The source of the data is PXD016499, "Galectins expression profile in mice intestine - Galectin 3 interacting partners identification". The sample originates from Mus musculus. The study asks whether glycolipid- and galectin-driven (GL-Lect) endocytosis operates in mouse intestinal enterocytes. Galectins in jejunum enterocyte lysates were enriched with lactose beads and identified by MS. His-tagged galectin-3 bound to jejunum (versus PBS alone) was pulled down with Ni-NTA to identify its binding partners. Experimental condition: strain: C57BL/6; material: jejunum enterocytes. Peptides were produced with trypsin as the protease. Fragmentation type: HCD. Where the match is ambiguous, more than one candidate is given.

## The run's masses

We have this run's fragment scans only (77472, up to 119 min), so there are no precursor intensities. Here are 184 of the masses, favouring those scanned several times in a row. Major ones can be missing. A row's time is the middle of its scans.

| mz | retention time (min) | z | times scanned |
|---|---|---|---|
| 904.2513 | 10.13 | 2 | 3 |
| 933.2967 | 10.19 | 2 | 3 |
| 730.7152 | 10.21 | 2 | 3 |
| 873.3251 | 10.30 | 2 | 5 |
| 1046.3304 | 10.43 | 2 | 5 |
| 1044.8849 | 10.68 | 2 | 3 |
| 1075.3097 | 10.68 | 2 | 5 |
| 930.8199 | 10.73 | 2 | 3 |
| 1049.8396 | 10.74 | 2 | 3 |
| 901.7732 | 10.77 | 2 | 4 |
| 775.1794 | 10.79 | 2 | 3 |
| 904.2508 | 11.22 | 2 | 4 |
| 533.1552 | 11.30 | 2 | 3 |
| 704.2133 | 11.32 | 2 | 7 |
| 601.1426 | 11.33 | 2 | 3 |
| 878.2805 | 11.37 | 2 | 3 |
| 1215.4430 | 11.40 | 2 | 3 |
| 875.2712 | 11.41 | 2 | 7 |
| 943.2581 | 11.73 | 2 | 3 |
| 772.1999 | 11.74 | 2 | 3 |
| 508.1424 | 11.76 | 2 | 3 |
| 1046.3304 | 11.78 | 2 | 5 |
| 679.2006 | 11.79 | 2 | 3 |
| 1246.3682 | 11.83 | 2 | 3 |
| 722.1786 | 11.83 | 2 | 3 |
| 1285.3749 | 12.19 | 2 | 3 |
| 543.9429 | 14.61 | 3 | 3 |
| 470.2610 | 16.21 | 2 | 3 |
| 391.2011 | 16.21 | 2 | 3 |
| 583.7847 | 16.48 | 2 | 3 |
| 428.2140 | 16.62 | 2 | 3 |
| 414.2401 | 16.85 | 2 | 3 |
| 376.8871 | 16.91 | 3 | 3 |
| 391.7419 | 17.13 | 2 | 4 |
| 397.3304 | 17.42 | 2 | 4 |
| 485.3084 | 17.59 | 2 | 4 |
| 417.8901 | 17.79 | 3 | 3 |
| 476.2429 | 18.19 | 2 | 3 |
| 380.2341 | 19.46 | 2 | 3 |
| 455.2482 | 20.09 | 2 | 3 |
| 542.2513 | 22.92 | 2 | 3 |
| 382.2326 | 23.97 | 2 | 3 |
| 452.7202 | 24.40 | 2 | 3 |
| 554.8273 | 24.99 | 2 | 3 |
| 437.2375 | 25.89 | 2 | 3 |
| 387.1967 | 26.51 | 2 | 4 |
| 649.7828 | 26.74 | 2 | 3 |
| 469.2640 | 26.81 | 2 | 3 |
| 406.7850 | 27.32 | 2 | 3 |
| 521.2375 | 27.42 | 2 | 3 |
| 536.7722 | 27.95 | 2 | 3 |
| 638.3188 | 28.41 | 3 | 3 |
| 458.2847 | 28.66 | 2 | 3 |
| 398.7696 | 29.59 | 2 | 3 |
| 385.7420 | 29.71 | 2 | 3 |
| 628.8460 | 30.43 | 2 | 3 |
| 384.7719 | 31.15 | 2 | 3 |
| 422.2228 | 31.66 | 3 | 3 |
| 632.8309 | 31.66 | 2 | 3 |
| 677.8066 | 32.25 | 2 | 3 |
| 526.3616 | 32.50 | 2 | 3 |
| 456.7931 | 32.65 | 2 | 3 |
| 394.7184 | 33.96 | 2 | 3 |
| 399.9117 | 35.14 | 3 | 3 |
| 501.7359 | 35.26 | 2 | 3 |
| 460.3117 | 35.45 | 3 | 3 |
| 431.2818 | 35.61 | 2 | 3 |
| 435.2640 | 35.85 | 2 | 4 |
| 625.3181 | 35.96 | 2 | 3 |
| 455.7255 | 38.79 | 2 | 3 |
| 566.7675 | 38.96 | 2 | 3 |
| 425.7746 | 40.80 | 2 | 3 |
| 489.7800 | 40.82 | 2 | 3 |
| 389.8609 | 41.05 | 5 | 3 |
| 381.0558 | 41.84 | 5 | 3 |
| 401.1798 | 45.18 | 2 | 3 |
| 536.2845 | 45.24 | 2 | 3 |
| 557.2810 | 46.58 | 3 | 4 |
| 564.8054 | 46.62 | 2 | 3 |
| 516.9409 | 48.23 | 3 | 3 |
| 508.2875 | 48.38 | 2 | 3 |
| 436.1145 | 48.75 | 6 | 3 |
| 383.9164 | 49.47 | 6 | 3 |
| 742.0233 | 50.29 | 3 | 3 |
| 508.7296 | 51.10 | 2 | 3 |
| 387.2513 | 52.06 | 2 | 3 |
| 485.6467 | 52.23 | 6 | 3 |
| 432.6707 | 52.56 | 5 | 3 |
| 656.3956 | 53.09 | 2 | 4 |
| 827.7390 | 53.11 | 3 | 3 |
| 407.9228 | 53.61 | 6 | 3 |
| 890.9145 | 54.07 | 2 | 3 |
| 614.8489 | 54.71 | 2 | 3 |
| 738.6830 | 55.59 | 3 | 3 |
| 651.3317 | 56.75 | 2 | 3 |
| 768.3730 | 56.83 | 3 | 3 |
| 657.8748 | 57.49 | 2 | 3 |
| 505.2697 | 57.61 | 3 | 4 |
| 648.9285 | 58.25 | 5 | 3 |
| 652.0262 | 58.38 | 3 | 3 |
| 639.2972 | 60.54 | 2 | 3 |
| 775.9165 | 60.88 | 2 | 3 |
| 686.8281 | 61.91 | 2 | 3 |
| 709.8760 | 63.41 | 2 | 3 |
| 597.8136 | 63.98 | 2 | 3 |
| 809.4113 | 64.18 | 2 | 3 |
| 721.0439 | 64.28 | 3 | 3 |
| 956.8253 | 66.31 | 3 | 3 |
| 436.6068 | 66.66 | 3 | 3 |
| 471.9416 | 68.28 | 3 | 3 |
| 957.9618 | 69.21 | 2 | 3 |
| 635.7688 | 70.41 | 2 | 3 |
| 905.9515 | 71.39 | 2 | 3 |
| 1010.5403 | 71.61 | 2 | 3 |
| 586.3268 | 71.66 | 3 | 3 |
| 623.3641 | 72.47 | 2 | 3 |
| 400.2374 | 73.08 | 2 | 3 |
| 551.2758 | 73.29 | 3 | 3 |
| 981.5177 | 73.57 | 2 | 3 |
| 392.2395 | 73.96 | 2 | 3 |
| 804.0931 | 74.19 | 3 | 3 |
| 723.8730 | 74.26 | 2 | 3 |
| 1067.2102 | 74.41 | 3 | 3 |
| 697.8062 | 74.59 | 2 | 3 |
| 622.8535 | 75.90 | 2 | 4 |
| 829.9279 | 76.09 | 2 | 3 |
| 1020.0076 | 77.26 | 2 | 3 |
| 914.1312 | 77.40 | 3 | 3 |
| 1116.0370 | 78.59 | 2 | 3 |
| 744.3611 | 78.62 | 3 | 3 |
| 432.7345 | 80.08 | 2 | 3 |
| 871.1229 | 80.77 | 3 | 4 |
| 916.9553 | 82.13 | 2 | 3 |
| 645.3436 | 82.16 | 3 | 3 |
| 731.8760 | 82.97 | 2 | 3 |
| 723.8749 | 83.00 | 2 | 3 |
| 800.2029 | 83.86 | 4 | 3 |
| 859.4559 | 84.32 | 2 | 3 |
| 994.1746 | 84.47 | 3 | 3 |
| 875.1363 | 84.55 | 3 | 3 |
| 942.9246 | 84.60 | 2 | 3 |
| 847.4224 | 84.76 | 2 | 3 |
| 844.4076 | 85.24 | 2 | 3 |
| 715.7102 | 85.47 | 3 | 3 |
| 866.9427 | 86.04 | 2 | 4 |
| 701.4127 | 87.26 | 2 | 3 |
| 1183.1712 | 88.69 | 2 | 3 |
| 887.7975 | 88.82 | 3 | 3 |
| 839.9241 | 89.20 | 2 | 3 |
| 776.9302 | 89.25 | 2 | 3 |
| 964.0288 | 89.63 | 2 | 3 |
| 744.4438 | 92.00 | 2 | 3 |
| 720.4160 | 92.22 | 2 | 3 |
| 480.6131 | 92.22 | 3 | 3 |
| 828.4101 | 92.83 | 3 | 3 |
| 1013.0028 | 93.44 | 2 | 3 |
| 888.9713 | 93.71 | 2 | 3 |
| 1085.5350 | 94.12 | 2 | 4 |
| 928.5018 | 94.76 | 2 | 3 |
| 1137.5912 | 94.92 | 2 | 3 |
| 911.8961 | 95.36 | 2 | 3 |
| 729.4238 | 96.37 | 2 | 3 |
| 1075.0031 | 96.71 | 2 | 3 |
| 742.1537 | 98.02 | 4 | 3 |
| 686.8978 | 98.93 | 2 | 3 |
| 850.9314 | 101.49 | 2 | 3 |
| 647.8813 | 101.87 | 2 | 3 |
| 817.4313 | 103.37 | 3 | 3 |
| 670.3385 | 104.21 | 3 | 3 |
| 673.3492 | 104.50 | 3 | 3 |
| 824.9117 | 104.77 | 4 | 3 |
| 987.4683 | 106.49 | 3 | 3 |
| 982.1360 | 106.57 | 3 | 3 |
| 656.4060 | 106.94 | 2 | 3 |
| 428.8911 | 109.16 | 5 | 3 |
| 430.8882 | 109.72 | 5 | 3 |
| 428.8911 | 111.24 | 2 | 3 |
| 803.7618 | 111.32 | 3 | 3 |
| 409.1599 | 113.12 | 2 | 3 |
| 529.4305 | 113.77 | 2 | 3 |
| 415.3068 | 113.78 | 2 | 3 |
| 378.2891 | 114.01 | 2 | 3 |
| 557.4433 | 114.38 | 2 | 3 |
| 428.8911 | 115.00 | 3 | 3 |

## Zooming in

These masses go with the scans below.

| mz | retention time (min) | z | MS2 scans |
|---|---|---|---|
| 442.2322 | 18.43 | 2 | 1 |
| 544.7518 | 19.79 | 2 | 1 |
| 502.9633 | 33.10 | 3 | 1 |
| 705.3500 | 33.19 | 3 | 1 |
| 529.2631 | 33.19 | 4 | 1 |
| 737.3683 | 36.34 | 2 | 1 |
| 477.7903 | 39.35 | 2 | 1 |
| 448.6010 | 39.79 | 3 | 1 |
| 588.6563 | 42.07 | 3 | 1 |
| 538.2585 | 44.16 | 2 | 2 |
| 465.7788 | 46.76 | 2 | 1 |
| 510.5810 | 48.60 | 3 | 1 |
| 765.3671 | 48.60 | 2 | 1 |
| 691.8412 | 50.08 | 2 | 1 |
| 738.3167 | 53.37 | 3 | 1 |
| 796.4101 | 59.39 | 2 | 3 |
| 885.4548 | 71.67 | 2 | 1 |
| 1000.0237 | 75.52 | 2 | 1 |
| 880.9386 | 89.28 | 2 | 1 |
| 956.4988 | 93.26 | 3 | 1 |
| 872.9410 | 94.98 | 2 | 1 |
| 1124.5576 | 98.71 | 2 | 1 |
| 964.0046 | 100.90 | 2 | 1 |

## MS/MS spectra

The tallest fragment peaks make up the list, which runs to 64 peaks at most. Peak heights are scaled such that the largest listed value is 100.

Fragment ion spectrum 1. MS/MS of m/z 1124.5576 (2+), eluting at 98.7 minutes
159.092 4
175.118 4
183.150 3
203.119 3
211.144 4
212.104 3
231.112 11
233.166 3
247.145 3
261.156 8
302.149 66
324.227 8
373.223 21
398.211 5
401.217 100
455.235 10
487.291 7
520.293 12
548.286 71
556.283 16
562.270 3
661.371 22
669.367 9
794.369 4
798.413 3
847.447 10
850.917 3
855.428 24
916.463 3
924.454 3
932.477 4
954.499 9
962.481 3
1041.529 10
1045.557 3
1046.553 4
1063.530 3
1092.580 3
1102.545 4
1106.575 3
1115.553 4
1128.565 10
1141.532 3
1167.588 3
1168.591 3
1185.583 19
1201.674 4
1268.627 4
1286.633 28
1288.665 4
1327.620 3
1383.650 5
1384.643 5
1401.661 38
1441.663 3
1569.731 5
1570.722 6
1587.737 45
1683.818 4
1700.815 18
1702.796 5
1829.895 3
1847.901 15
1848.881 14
Ranking:
1. (+26)-FGAVFLWDTGSSVGEITGHNK	0.90
Fragment assignments:
- 261.156: y2
- 398.211: y3
- 455.235: y4
- 556.283: y5
- 669.367: y6
- 798.413: y7
- 855.428: y8
- 954.499: y9
- 1041.529: y10
- 1128.565: y11
- 1185.583: y12
- 1286.633: y13
- 1401.661: y14
- 1587.737: y15
- 794.369: y15++
- 1700.815: y16
- 850.917: y16++
- 1847.901: y17
- 924.454: y17++
- 231.112: b2
- 302.149: b3
- 401.217: b4
- 548.286: b5
- 661.371: b6
- 847.447: b7
- 962.481: b8
- 1063.530: b9
- 1167.588: y12-H2O
- 1268.627: y13-H2O
- 1383.650: y14-H2O
- 1384.643: y14-NH3
- 1569.731: y15-H2O
- 1570.722: y15-NH3
- 1829.895: y17-H2O
- 1102.545: b10-H2O
- 203.119: a2
- 373.223: a4
- 520.293: a5
- 1115.553: precursor-H2O++
- 247.145: internal-VF
- 159.092: imm W
- 1168.591: y12-H2O isotope

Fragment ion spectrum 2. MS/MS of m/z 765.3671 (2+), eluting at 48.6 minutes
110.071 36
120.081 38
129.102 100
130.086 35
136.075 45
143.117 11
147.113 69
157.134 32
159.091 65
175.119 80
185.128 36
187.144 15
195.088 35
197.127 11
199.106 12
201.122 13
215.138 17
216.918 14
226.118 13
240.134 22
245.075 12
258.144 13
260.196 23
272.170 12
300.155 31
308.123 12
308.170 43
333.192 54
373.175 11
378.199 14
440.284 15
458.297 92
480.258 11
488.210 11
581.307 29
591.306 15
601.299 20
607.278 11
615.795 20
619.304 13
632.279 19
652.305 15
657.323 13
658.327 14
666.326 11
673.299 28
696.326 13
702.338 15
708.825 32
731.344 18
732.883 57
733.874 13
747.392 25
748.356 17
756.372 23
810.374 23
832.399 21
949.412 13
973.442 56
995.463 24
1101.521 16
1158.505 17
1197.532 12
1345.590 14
Ranking:
1. IADEKYNDTFWK	0.99
Fragment assignments:
- 147.113: y1
- 333.192: y2
- 480.258: y3
- 581.307: y4
- 696.326: y5
- 810.374: y6
- 973.442: y7
- 1101.521: y8
- 615.795: y9++
- 1345.590: y10
- 673.299: y10++
- 708.825: y11++
- 185.128: b2
- 300.155: b3
- 949.412: b8
- 1197.532: b10
- 129.102: y1-H2O
- 130.086: y1-NH3
- 607.278: y9-NH3++
- 702.338: b6-H2O
- 157.134: a2
- 756.372: precursor-H2O++
- 240.134: internal-EK-H2O
- 245.075: internal-DE
- 258.144: internal-EK
- 120.081: imm F
- 136.075: imm Y
- 159.091: imm W

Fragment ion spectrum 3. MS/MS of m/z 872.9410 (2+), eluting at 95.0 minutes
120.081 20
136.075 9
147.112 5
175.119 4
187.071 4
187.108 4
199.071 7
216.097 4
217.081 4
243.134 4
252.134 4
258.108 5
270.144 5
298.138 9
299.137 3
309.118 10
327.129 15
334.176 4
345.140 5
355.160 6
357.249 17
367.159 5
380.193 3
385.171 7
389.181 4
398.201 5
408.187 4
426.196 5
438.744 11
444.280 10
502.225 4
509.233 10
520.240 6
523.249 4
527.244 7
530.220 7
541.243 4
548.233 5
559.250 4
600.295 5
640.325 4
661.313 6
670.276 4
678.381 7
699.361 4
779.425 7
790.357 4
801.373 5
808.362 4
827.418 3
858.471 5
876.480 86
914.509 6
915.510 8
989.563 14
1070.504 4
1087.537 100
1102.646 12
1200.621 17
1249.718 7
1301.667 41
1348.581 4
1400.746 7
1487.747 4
Ranking:
1. EGASVTLPYQVFFMR	0.99
Fragment assignments:
- 175.119: y1
- 600.295: y4
- 699.361: y5
- 827.418: y6
- 1087.537: y8
- 1200.621: y9
- 1301.667: y10
- 1400.746: y11
- 187.071: b2
- 258.108: b3
- 345.140: b4
- 1070.504: y8-NH3
- 327.129: b4-H2O
- 426.196: b5-H2O
- 527.244: b6-H2O
- 640.325: b7-H2O
- 187.108: internal-SV
- 216.097: internal-GAS
- 389.181: internal-PYQ
- 120.081: imm F
- 136.075: imm Y
Looks chimeric with: ESVSYLESQQNTFLIPTSFSPLK (3+), giving y1 147.112, b2 217.081, y3 357.249, y4 444.280, y6 678.381, y7 779.425, y8 876.480, y9 989.563, y10 1102.646, y11 1249.718

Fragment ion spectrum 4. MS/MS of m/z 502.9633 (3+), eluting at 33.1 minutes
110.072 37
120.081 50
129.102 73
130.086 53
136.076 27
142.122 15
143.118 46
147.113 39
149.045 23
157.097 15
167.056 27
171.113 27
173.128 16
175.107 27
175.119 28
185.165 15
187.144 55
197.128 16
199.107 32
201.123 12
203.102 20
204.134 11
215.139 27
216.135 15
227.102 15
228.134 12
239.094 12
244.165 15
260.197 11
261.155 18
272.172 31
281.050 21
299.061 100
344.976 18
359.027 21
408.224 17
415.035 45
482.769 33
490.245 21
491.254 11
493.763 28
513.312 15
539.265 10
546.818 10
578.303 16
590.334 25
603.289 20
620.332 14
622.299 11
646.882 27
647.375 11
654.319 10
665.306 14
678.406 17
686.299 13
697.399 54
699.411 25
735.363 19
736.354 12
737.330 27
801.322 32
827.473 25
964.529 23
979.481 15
Ranking:
1. ITLSKHQSVQLPR	0.99
Fragment assignments:
- 175.119: y1
- 272.172: y2
- 513.312: y4
- 699.411: y6
- 827.473: y7
- 964.529: y8
- 482.769: y8++
- 546.818: y9++
- 590.334: y10++
- 697.399: y12++
- 215.139: b2
- 197.128: b2-H2O
- 187.144: a2
- 110.072: imm H
Looks chimeric with: TTDM(ox)MFGGK (2+), giving y1 147.113, b2 203.102, y2 204.134, y3 261.155, y4 408.224, y5 539.265, y6 686.299, y7 801.322

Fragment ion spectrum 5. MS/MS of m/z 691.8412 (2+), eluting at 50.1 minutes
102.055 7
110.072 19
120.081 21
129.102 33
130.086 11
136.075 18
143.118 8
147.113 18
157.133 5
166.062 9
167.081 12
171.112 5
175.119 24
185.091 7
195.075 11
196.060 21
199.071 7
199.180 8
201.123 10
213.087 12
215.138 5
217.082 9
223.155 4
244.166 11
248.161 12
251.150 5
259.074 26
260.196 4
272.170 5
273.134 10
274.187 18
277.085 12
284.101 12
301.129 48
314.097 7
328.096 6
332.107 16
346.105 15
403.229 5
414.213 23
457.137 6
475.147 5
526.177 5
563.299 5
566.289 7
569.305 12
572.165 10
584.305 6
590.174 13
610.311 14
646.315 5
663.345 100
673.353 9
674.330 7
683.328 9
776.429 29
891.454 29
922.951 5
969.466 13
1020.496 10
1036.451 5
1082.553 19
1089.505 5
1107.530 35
Ranking:
1. YHLMQFSEVTK	0.99
Fragment assignments:
- 147.113: y1
- 248.161: y2
- 563.299: y5
- 969.466: y8
- 1082.553: y9
- 610.311: y10++
- 301.129: b2
- 414.213: b3
- 1036.451: b8
- 129.102: y1-H2O
- 130.086: y1-NH3
- 273.134: a2
- 683.328: precursor-NH3++
- 102.055: imm E
- 110.072: imm H
- 120.081: imm F
- 136.075: imm Y
Looks chimeric with: EM(ox)SEDLPYEVR (2+), giving y1 175.119, y2 274.187, b2 277.085, y3 403.229, y4 566.289, y5 663.345, y6 776.429, y7 891.454, y8 1020.496, y9 1107.530

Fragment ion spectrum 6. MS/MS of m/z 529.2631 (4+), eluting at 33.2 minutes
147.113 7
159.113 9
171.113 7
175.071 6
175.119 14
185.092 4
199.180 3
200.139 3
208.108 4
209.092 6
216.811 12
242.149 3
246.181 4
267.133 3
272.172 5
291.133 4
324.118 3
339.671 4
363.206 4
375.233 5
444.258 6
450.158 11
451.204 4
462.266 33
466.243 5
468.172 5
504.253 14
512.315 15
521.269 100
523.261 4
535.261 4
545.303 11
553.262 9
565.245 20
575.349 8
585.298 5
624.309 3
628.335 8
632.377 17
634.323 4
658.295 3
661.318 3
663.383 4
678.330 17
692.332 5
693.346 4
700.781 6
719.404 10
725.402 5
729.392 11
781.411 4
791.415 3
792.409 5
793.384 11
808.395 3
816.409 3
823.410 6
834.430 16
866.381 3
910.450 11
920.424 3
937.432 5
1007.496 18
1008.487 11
Ranking:
1. VASVAHSAPSEAPSC(cam)SPFGKK	0.90
Fragment assignments:
- 147.113: y1
- 663.383: y6
- 823.410: y7
- 910.450: y8
- 1007.496: y9
- 504.253: y9++
- 171.113: b2
- 920.424: b19++
- 462.266: y4-NH3
Looks chimeric with: HQGQNLLTM(ox)TTAPR (3+), giving y1 175.119, y2 272.172, y4 444.258, b4 451.204, y5 545.303, b5 565.245, b6 678.330, b7 791.415, y7 793.384

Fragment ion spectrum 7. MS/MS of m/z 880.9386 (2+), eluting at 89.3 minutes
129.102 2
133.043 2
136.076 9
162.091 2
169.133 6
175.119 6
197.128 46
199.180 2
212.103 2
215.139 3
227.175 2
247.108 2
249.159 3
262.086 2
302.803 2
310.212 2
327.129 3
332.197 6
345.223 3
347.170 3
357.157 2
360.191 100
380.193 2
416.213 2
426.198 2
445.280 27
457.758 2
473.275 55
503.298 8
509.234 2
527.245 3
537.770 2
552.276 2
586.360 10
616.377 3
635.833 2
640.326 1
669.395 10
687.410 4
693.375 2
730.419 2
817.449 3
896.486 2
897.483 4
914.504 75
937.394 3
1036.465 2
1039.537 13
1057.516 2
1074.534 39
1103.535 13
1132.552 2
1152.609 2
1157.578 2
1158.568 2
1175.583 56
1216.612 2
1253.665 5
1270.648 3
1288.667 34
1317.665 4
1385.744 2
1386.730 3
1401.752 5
Relative to scan 3, the neutral mass is about 16.00 Da heavier. The peaks in common include scan 3's y1. Moved by the same mass: that scan's y8 to 1103.535, y9 to 1216.612, y10 to 1317.665.
Ranking:
1. EGASVTLPYQVFFM(ox)R	0.90
Fragment assignments:
- 175.119: y1
- 1103.535: y8
- 552.276: y8++
- 1216.612: y9
- 1317.665: y10
- 1039.537: y8-CH4SO
- 1253.665: y10-CH4SO
- 327.129: b4-H2O
- 426.198: b5-H2O
- 527.245: b6-H2O
- 640.326: b7-H2O
- 136.076: imm Y

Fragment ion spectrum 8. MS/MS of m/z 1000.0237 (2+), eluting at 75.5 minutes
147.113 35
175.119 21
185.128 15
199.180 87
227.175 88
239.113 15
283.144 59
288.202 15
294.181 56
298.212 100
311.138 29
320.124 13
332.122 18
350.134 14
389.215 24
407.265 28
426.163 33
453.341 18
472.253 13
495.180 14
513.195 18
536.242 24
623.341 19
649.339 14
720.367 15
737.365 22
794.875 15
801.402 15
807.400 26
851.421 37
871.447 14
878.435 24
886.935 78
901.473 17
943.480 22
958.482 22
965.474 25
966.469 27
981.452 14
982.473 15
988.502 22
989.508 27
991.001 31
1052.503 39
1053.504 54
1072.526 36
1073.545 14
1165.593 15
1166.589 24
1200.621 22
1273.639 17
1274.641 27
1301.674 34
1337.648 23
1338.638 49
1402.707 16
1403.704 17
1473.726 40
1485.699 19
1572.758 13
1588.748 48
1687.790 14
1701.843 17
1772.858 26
Ranking:
1. IIALDGDTKNSTFSELFK	0.99
Fragment assignments:
- 147.113: y1
- 294.181: y2
- 407.265: y3
- 623.341: y5
- 871.447: y7
- 958.482: y8
- 1072.526: y9
- 1200.621: y10
- 1301.674: y11
- 1473.726: y13
- 737.365: y13++
- 1588.748: y14
- 794.875: y14++
- 1701.843: y15
- 851.421: y15++
- 1772.858: y16
- 886.935: y16++
- 943.480: y17++
- 227.175: b2
- 298.212: b3
- 878.435: y16-NH3++
- 199.180: a2
- 991.001: precursor-H2O++
- 185.128: internal-IA
Looks chimeric with: YFDSFGDLSSASAIM(ox)GNAK (2+), giving b2 311.138, y4 389.215, b3 426.163, b4 513.195, y7 720.367, y8 807.400, y10 965.474, y11 1052.503, y12 1165.593

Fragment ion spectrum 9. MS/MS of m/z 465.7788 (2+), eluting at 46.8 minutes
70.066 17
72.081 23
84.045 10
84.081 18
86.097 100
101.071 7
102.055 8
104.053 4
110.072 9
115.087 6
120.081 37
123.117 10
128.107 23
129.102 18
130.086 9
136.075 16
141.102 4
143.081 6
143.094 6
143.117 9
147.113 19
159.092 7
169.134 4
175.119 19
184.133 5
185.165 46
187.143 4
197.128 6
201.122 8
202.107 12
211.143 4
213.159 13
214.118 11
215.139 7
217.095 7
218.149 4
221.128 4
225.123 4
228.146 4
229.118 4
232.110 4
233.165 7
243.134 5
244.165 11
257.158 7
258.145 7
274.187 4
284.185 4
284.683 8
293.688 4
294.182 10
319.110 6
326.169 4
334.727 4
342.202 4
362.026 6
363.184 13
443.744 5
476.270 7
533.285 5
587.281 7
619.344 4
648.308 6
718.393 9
Ranking:
1. LVEIISEK	0.65
2. LVELISEK	0.30
I/L variants: identical fragment masses.
Fragment assignments (best match):
- 147.113: y1
- 363.184: y3
- 476.270: y4
- 718.393: y6
- 213.159: b2
- 342.202: b3
- 129.102: y1-H2O
- 130.086: y1-NH3
- 258.145: y2-H2O
- 185.165: a2
- 72.081: imm V
- 84.045: imm E-H2O
- 84.081: imm K-NH3
- 86.097: imm L/I
- 102.055: imm E

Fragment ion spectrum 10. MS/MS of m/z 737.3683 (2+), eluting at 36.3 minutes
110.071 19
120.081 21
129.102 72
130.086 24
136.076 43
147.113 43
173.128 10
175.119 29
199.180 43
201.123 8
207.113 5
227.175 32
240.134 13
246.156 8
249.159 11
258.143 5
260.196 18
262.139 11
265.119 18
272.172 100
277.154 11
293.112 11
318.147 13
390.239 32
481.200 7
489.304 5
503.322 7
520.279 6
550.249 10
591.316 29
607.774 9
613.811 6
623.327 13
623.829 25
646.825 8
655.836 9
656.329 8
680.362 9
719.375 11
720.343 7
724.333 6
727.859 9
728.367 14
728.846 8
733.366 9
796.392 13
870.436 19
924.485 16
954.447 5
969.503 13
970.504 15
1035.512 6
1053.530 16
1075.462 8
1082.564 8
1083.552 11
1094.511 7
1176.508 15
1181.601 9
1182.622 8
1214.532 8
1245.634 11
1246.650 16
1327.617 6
Ranking:
1. YEKEKFEEMIK	0.99
Fragment assignments:
- 147.113: y1
- 260.196: y2
- 520.279: y4
- 796.392: y6
- 924.485: y7
- 1053.530: y8
- 591.316: y9++
- 655.836: y10++
- 293.112: b2
- 550.249: b4
- 954.447: b7
- 1214.532: b9
- 607.774: b9++
- 1327.617: b10
- 129.102: y1-H2O
- 130.086: y1-NH3
- 1035.512: y8-H2O
- 646.825: y10-H2O++
- 265.119: a2
- 728.367: precursor-H2O++
- 728.846: precursor-NH3++
- 120.081: imm F
- 136.076: imm Y

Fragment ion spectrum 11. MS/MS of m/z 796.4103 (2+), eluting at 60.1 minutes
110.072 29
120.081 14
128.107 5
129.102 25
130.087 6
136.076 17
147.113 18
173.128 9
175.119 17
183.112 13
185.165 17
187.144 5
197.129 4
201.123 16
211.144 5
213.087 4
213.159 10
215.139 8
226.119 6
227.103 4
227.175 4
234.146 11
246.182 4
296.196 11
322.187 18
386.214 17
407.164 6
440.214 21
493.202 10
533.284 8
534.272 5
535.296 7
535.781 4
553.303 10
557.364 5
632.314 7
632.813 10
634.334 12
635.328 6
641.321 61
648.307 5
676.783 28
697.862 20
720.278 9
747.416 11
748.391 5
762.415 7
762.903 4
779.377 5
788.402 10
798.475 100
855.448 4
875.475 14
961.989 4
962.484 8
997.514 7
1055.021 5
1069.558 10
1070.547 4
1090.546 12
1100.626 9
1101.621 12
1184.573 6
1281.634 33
Ranking:
1. (+26)-EAEHPFNPSPLLSK	0.35
Fragment assignments:
- 147.113: y1
- 234.146: y2
- 557.364: y5
- 227.103: b2
- 493.202: b4
- 129.102: y1-H2O
- 130.087: y1-NH3
- 110.072: imm H
- 120.081: imm F

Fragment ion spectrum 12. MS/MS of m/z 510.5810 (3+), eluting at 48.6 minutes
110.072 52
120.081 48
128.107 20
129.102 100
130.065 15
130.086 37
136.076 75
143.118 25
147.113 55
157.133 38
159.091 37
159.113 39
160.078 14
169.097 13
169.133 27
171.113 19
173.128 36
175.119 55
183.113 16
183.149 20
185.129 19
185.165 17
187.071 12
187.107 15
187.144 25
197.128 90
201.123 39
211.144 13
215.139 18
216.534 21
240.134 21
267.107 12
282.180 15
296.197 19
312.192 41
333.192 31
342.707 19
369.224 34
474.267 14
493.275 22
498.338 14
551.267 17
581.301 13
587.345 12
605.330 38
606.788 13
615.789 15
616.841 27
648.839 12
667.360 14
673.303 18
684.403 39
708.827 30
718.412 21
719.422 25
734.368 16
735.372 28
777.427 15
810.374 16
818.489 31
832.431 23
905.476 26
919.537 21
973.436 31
Same neutral mass as scan 2, at another charge and at about the same time. Shared peaks include scan 2's y1, y2, y4, y6, y7, y9++, y10++ and y11++.
Ranking:
1. IADEKYNDTFWK	0.99
Fragment assignments:
- 147.113: y1
- 333.192: y2
- 581.301: y4
- 810.374: y6
- 973.436: y7
- 551.267: y8++
- 615.789: y9++
- 673.303: y10++
- 708.827: y11++
- 185.129: b2
- 129.102: y1-H2O
- 130.086: y1-NH3
- 606.788: y9-H2O++
- 157.133: a2
- 120.081: imm F
- 136.076: imm Y
- 159.091: imm W

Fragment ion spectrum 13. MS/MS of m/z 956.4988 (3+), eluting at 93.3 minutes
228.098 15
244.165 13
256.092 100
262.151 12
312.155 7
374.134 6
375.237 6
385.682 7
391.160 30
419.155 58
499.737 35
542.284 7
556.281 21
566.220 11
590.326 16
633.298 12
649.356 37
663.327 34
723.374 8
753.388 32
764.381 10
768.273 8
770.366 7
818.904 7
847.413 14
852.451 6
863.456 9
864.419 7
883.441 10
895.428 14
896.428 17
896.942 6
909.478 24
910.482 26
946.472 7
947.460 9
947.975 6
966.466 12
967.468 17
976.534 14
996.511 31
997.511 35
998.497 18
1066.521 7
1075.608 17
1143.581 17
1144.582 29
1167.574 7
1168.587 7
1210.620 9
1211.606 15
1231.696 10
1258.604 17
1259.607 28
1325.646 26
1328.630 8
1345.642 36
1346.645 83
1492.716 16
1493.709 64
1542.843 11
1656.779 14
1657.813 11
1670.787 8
Ranking:
1. RDFVDHIDLVDPVDGVVLVDPEYLK	0.99
Fragment assignments:
- 649.356: y5
- 764.381: y6
- 863.456: y7
- 976.534: y8
- 1075.608: y9
- 1231.696: y11
- 1542.843: y14
- 633.298: b5
- 385.682: b6++
- 883.441: b7
- 499.737: b8++
- 556.281: b9++
- 1210.620: b10
- 1325.646: b11
- 663.327: b11++
- 818.904: b14++
- 847.413: b15++
- 896.942: b16++
- 946.472: b17++
- 312.155: internal-VDP

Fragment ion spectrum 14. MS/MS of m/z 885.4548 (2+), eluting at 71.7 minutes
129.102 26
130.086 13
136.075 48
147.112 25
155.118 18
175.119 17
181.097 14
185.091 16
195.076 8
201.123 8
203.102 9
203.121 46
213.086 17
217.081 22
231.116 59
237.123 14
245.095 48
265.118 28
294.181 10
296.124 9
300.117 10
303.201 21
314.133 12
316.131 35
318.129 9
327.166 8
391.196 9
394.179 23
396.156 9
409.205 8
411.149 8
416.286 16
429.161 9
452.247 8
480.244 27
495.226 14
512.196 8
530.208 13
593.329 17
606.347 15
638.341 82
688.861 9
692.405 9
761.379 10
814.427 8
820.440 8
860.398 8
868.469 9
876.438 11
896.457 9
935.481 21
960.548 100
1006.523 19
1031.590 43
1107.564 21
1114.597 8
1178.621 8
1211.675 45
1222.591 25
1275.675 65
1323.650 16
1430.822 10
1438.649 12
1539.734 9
Ranking:
1. VMYTPM(ox)APGNYLIGVK	0.99
Fragment assignments:
- 147.112: y1
- 303.201: y3
- 416.286: y4
- 960.548: y9
- 1031.590: y10
- 1178.621: y11
- 1275.675: y12
- 638.341: y12++
- 688.861: y13++
- 231.116: b2
- 394.179: b3
- 495.226: b4
- 129.102: y1-H2O
- 130.086: y1-NH3
- 1211.675: y12-CH4SO
- 203.121: a2
- 876.438: precursor-H2O++
- 237.123: internal-YT-CO
- 245.095: internal-PM(ox)
- 265.118: internal-YT
- 316.131: internal-PM(ox)A
- 391.196: internal-NYL
- 396.156: internal-MYT
- 136.075: imm Y

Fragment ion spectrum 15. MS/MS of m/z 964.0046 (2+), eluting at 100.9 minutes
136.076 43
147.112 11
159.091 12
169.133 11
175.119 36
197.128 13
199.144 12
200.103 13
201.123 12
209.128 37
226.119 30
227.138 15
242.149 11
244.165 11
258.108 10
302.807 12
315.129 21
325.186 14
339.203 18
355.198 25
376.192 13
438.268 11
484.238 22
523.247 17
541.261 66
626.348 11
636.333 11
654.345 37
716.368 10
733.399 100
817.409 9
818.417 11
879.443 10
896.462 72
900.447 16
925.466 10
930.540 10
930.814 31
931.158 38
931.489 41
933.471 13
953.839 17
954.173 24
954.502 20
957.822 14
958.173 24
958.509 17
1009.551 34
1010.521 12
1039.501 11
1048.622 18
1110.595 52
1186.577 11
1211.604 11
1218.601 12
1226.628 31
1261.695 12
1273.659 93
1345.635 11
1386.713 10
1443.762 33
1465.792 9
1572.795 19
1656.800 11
Ranking: no reliable match

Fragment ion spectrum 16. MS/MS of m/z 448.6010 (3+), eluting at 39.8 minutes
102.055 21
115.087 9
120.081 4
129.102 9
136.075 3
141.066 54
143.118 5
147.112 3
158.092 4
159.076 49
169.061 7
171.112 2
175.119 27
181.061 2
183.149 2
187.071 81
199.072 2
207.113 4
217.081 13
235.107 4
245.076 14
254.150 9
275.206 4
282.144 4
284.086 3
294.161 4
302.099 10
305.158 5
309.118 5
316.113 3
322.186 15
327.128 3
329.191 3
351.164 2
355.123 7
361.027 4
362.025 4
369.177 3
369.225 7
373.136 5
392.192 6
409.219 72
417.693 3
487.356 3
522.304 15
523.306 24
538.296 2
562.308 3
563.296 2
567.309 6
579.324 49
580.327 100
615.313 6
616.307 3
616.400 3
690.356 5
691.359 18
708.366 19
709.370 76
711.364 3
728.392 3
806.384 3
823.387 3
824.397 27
Ranking:
1. SERELLEIVKK	0.90
Fragment assignments:
- 147.112: y1
- 275.206: y2
- 487.356: y4
- 616.400: y5
- 217.081: b2
- 615.313: b5
- 728.392: b6
- 129.102: y1-H2O
- 199.072: b2-H2O
- 711.364: b6-NH3
- 102.055: imm E
Looks chimeric with: ADEGISFR (2+), giving y1 175.119, b2 187.071, b3 316.113, y2 322.186, b4 373.136, y3 409.219, y4 522.304, y5 579.324, y6 708.366, y7 823.387

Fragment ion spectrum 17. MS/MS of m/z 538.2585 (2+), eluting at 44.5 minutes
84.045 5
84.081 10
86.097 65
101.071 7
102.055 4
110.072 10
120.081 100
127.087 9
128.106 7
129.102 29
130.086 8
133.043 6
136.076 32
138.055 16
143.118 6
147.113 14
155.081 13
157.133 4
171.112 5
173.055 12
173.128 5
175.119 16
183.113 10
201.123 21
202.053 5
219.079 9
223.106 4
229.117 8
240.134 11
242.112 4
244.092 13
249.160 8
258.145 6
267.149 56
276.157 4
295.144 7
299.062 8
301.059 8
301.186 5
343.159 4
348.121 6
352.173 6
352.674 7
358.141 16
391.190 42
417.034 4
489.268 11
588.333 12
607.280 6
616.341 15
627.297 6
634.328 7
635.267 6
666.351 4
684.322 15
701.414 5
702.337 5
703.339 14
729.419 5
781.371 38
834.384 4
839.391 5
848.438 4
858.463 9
Ranking:
1. FFPGSTYEK	0.99
Fragment assignments:
- 147.113: y1
- 276.157: y2
- 627.297: y5
- 684.322: y6
- 781.371: y7
- 391.190: y7++
- 295.144: b2
- 129.102: y1-H2O
- 130.086: y1-NH3
- 258.145: y2-H2O
- 267.149: a2
- 242.112: internal-PGS
- 343.159: internal-PGST
- 635.267: internal-PGSTYE
- 84.045: imm E-H2O
- 84.081: imm K-NH3
- 102.055: imm E
- 120.081: imm F
- 136.076: imm Y
Looks chimeric with: AM(ox)EIAEALGR (2+), giving y1 175.119, b2 219.079, b3 348.121, y6 616.341, y7 729.419, y8 858.463

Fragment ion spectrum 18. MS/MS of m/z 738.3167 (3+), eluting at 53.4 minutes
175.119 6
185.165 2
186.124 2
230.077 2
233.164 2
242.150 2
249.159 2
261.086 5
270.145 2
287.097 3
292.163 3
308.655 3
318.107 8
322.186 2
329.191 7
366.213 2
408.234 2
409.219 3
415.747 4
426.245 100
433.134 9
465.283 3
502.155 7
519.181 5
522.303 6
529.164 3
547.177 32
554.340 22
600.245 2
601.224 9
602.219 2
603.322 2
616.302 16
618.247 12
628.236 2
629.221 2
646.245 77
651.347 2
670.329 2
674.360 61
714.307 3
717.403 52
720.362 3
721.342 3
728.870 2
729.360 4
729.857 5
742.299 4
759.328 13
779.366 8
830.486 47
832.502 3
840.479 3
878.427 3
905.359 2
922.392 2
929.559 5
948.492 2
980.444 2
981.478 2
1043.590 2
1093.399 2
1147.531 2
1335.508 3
Ranking:
1. (ac)-ENEC(cam)HFYAGGQVYPGEASR	0.40
Fragment assignments:
- 175.119: y1
- 616.302: y6
- 308.655: y6++
- 779.366: y7
- 878.427: y8
- 1093.399: b8
- 1335.508: b11

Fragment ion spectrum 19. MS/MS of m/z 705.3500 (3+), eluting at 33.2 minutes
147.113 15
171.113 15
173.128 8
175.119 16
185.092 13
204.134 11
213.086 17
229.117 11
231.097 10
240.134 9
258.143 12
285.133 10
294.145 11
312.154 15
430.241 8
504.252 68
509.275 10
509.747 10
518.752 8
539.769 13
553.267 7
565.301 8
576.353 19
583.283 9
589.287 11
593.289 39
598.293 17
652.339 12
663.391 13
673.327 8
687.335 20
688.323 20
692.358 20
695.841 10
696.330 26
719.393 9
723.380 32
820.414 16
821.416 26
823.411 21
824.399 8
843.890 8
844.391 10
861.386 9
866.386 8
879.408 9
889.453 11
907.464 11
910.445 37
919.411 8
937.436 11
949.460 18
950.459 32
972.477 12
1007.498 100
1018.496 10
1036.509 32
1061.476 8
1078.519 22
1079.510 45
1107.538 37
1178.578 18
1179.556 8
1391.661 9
Same neutral mass as scan 6, at another charge and at about the same time. Recurring here: that scan's b2, y1, y6, y7, y8, y9 and y9++.
Ranking:
1. VASVAHSAPSEAPSC(cam)SPFGKK	0.99
Fragment assignments:
- 147.113: y1
- 576.353: y5
- 663.391: y6
- 823.411: y7
- 910.445: y8
- 1007.498: y9
- 504.252: y9++
- 1078.519: y10
- 539.769: y10++
- 1391.661: y13
- 696.330: y13++
- 843.890: y16++
- 879.408: y17++
- 972.477: y19++
- 171.113: b2
- 258.143: b3
- 565.301: b6
- 652.339: b7
- 723.380: b8
- 907.464: b10
- 1036.509: b11
- 518.752: b11++
- 1107.538: b12
- 687.335: y13-H2O++
- 240.134: b3-H2O
- 889.453: b10-H2O
- 1018.496: b11-H2O
- 509.747: b11-H2O++
- 185.092: internal-PS
- 430.241: internal-PFGK
- 844.391: y16++ isotope

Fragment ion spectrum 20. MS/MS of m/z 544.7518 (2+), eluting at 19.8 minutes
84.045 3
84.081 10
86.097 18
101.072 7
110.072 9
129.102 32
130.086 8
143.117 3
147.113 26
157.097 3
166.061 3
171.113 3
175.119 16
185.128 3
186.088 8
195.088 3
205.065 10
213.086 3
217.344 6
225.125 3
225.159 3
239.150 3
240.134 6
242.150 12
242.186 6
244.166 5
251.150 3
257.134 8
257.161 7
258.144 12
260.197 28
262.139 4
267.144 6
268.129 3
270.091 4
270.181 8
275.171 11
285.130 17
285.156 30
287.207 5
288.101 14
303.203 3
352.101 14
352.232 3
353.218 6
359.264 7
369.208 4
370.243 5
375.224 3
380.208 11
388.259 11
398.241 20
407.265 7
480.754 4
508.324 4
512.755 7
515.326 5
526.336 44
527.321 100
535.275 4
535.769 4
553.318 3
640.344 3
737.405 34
Ranking:
1. M(ox)GM(ox)PSGLAHR	0.99
Fragment assignments:
- 175.119: y1
- 553.318: y5
- 640.344: y6
- 737.405: y7
- 369.208: y7++
- 205.065: b2
- 352.101: b3
- 288.101: b3-CH4SO
- 512.755: precursor-CH4SO++
- 86.097: imm L/I
- 110.072: imm H

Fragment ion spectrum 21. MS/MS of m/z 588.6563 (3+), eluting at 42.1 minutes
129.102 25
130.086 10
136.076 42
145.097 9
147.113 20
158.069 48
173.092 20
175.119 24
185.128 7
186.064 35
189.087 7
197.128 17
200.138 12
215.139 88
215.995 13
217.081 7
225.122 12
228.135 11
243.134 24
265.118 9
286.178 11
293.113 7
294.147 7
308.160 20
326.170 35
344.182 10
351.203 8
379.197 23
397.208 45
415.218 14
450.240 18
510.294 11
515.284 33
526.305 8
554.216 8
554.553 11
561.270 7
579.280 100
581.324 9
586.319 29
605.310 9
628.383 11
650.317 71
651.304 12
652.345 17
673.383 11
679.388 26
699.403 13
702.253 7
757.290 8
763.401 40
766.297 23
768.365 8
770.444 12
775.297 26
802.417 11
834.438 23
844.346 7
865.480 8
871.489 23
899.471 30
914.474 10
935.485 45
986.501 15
Ranking:
1. QRPPTVVSPEFHTLR	0.90
Fragment assignments:
- 175.119: y1
- 526.305: y4
- 673.383: y5
- 802.417: y6
- 899.471: y7
- 450.240: y7++
- 986.501: y8
- 679.388: b6
- 865.480: b8

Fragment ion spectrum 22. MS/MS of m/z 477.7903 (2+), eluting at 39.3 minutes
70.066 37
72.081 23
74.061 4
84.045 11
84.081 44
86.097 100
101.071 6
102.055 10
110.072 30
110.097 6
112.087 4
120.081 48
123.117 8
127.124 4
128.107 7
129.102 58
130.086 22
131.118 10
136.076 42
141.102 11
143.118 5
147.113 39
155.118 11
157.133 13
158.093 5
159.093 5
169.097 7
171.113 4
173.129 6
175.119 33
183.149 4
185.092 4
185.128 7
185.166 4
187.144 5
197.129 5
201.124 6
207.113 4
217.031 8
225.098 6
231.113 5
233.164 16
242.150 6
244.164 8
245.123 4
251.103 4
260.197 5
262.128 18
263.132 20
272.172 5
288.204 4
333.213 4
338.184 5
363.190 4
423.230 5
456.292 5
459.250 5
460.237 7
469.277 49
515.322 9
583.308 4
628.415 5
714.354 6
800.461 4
Ranking: no confident match

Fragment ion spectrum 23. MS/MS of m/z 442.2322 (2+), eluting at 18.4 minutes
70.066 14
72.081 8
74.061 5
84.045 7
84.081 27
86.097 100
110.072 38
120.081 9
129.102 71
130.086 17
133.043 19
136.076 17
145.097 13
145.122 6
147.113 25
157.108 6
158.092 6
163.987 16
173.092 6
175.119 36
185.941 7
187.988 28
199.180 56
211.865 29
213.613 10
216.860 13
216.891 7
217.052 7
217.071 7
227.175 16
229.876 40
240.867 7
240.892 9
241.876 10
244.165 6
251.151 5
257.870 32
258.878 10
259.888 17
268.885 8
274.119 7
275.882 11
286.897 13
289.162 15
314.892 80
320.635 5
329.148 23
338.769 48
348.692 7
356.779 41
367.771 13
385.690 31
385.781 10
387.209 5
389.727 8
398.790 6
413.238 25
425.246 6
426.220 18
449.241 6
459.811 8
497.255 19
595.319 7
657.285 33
Ranking:
1. ILC(cam)AHGGR	0.99
Fragment assignments:
- 175.119: y1
- 289.162: y3
- 426.220: y4
- 213.613: y4++
- 497.255: y5
- 657.285: y6
- 329.148: y6++
- 385.690: y7++
- 227.175: b2
- 387.209: b3
- 157.108: y1-H2O
- 158.092: y1-NH3
- 320.635: y6-NH3++
- 199.180: a2
- 86.097: imm L/I
- 110.072: imm H
- 133.043: imm C(cam)

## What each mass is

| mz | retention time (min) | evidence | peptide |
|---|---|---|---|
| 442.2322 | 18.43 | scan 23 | ILC(cam)AHGGR |
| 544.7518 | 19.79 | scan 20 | M(ox)GM(ox)PSGLAHR |
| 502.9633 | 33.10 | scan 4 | ITLSKHQSVQLPR |
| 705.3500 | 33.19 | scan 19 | VASVAHSAPSEAPSC(cam)SPFGKK |
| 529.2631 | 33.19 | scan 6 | VASVAHSAPSEAPSC(cam)SPFGKK |
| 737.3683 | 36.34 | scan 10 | YEKEKFEEMIK |
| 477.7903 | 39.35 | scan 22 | unassigned |
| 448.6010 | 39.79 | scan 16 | SERELLEIVKK |
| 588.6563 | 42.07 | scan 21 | QRPPTVVSPEFHTLR |
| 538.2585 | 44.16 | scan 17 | FFPGSTYEK |
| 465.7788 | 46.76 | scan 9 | LVEIISEK (I or L uncertain) |
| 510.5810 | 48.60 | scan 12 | IADEKYNDTFWK |
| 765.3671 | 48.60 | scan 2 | IADEKYNDTFWK |
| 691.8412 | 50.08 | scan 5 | YHLMQFSEVTK |
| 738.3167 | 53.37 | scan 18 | (ac)-ENEC(cam)HFYAGGQVYPGEASR (only a guess) |
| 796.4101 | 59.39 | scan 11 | (+26)-EAEHPFNPSPLLSK (only a guess) |
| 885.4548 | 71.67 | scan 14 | VMYTPM(ox)APGNYLIGVK |
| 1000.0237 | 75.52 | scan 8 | IIALDGDTKNSTFSELFK |
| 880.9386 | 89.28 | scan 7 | EGASVTLPYQVFFM(ox)R |
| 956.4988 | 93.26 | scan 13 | RDFVDHIDLVDPVDGVVLVDPEYLK |
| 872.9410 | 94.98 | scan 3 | EGASVTLPYQVFFMR |
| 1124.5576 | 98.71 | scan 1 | (+26)-FGAVFLWDTGSSVGEITGHNK |
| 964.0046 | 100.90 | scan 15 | unassigned |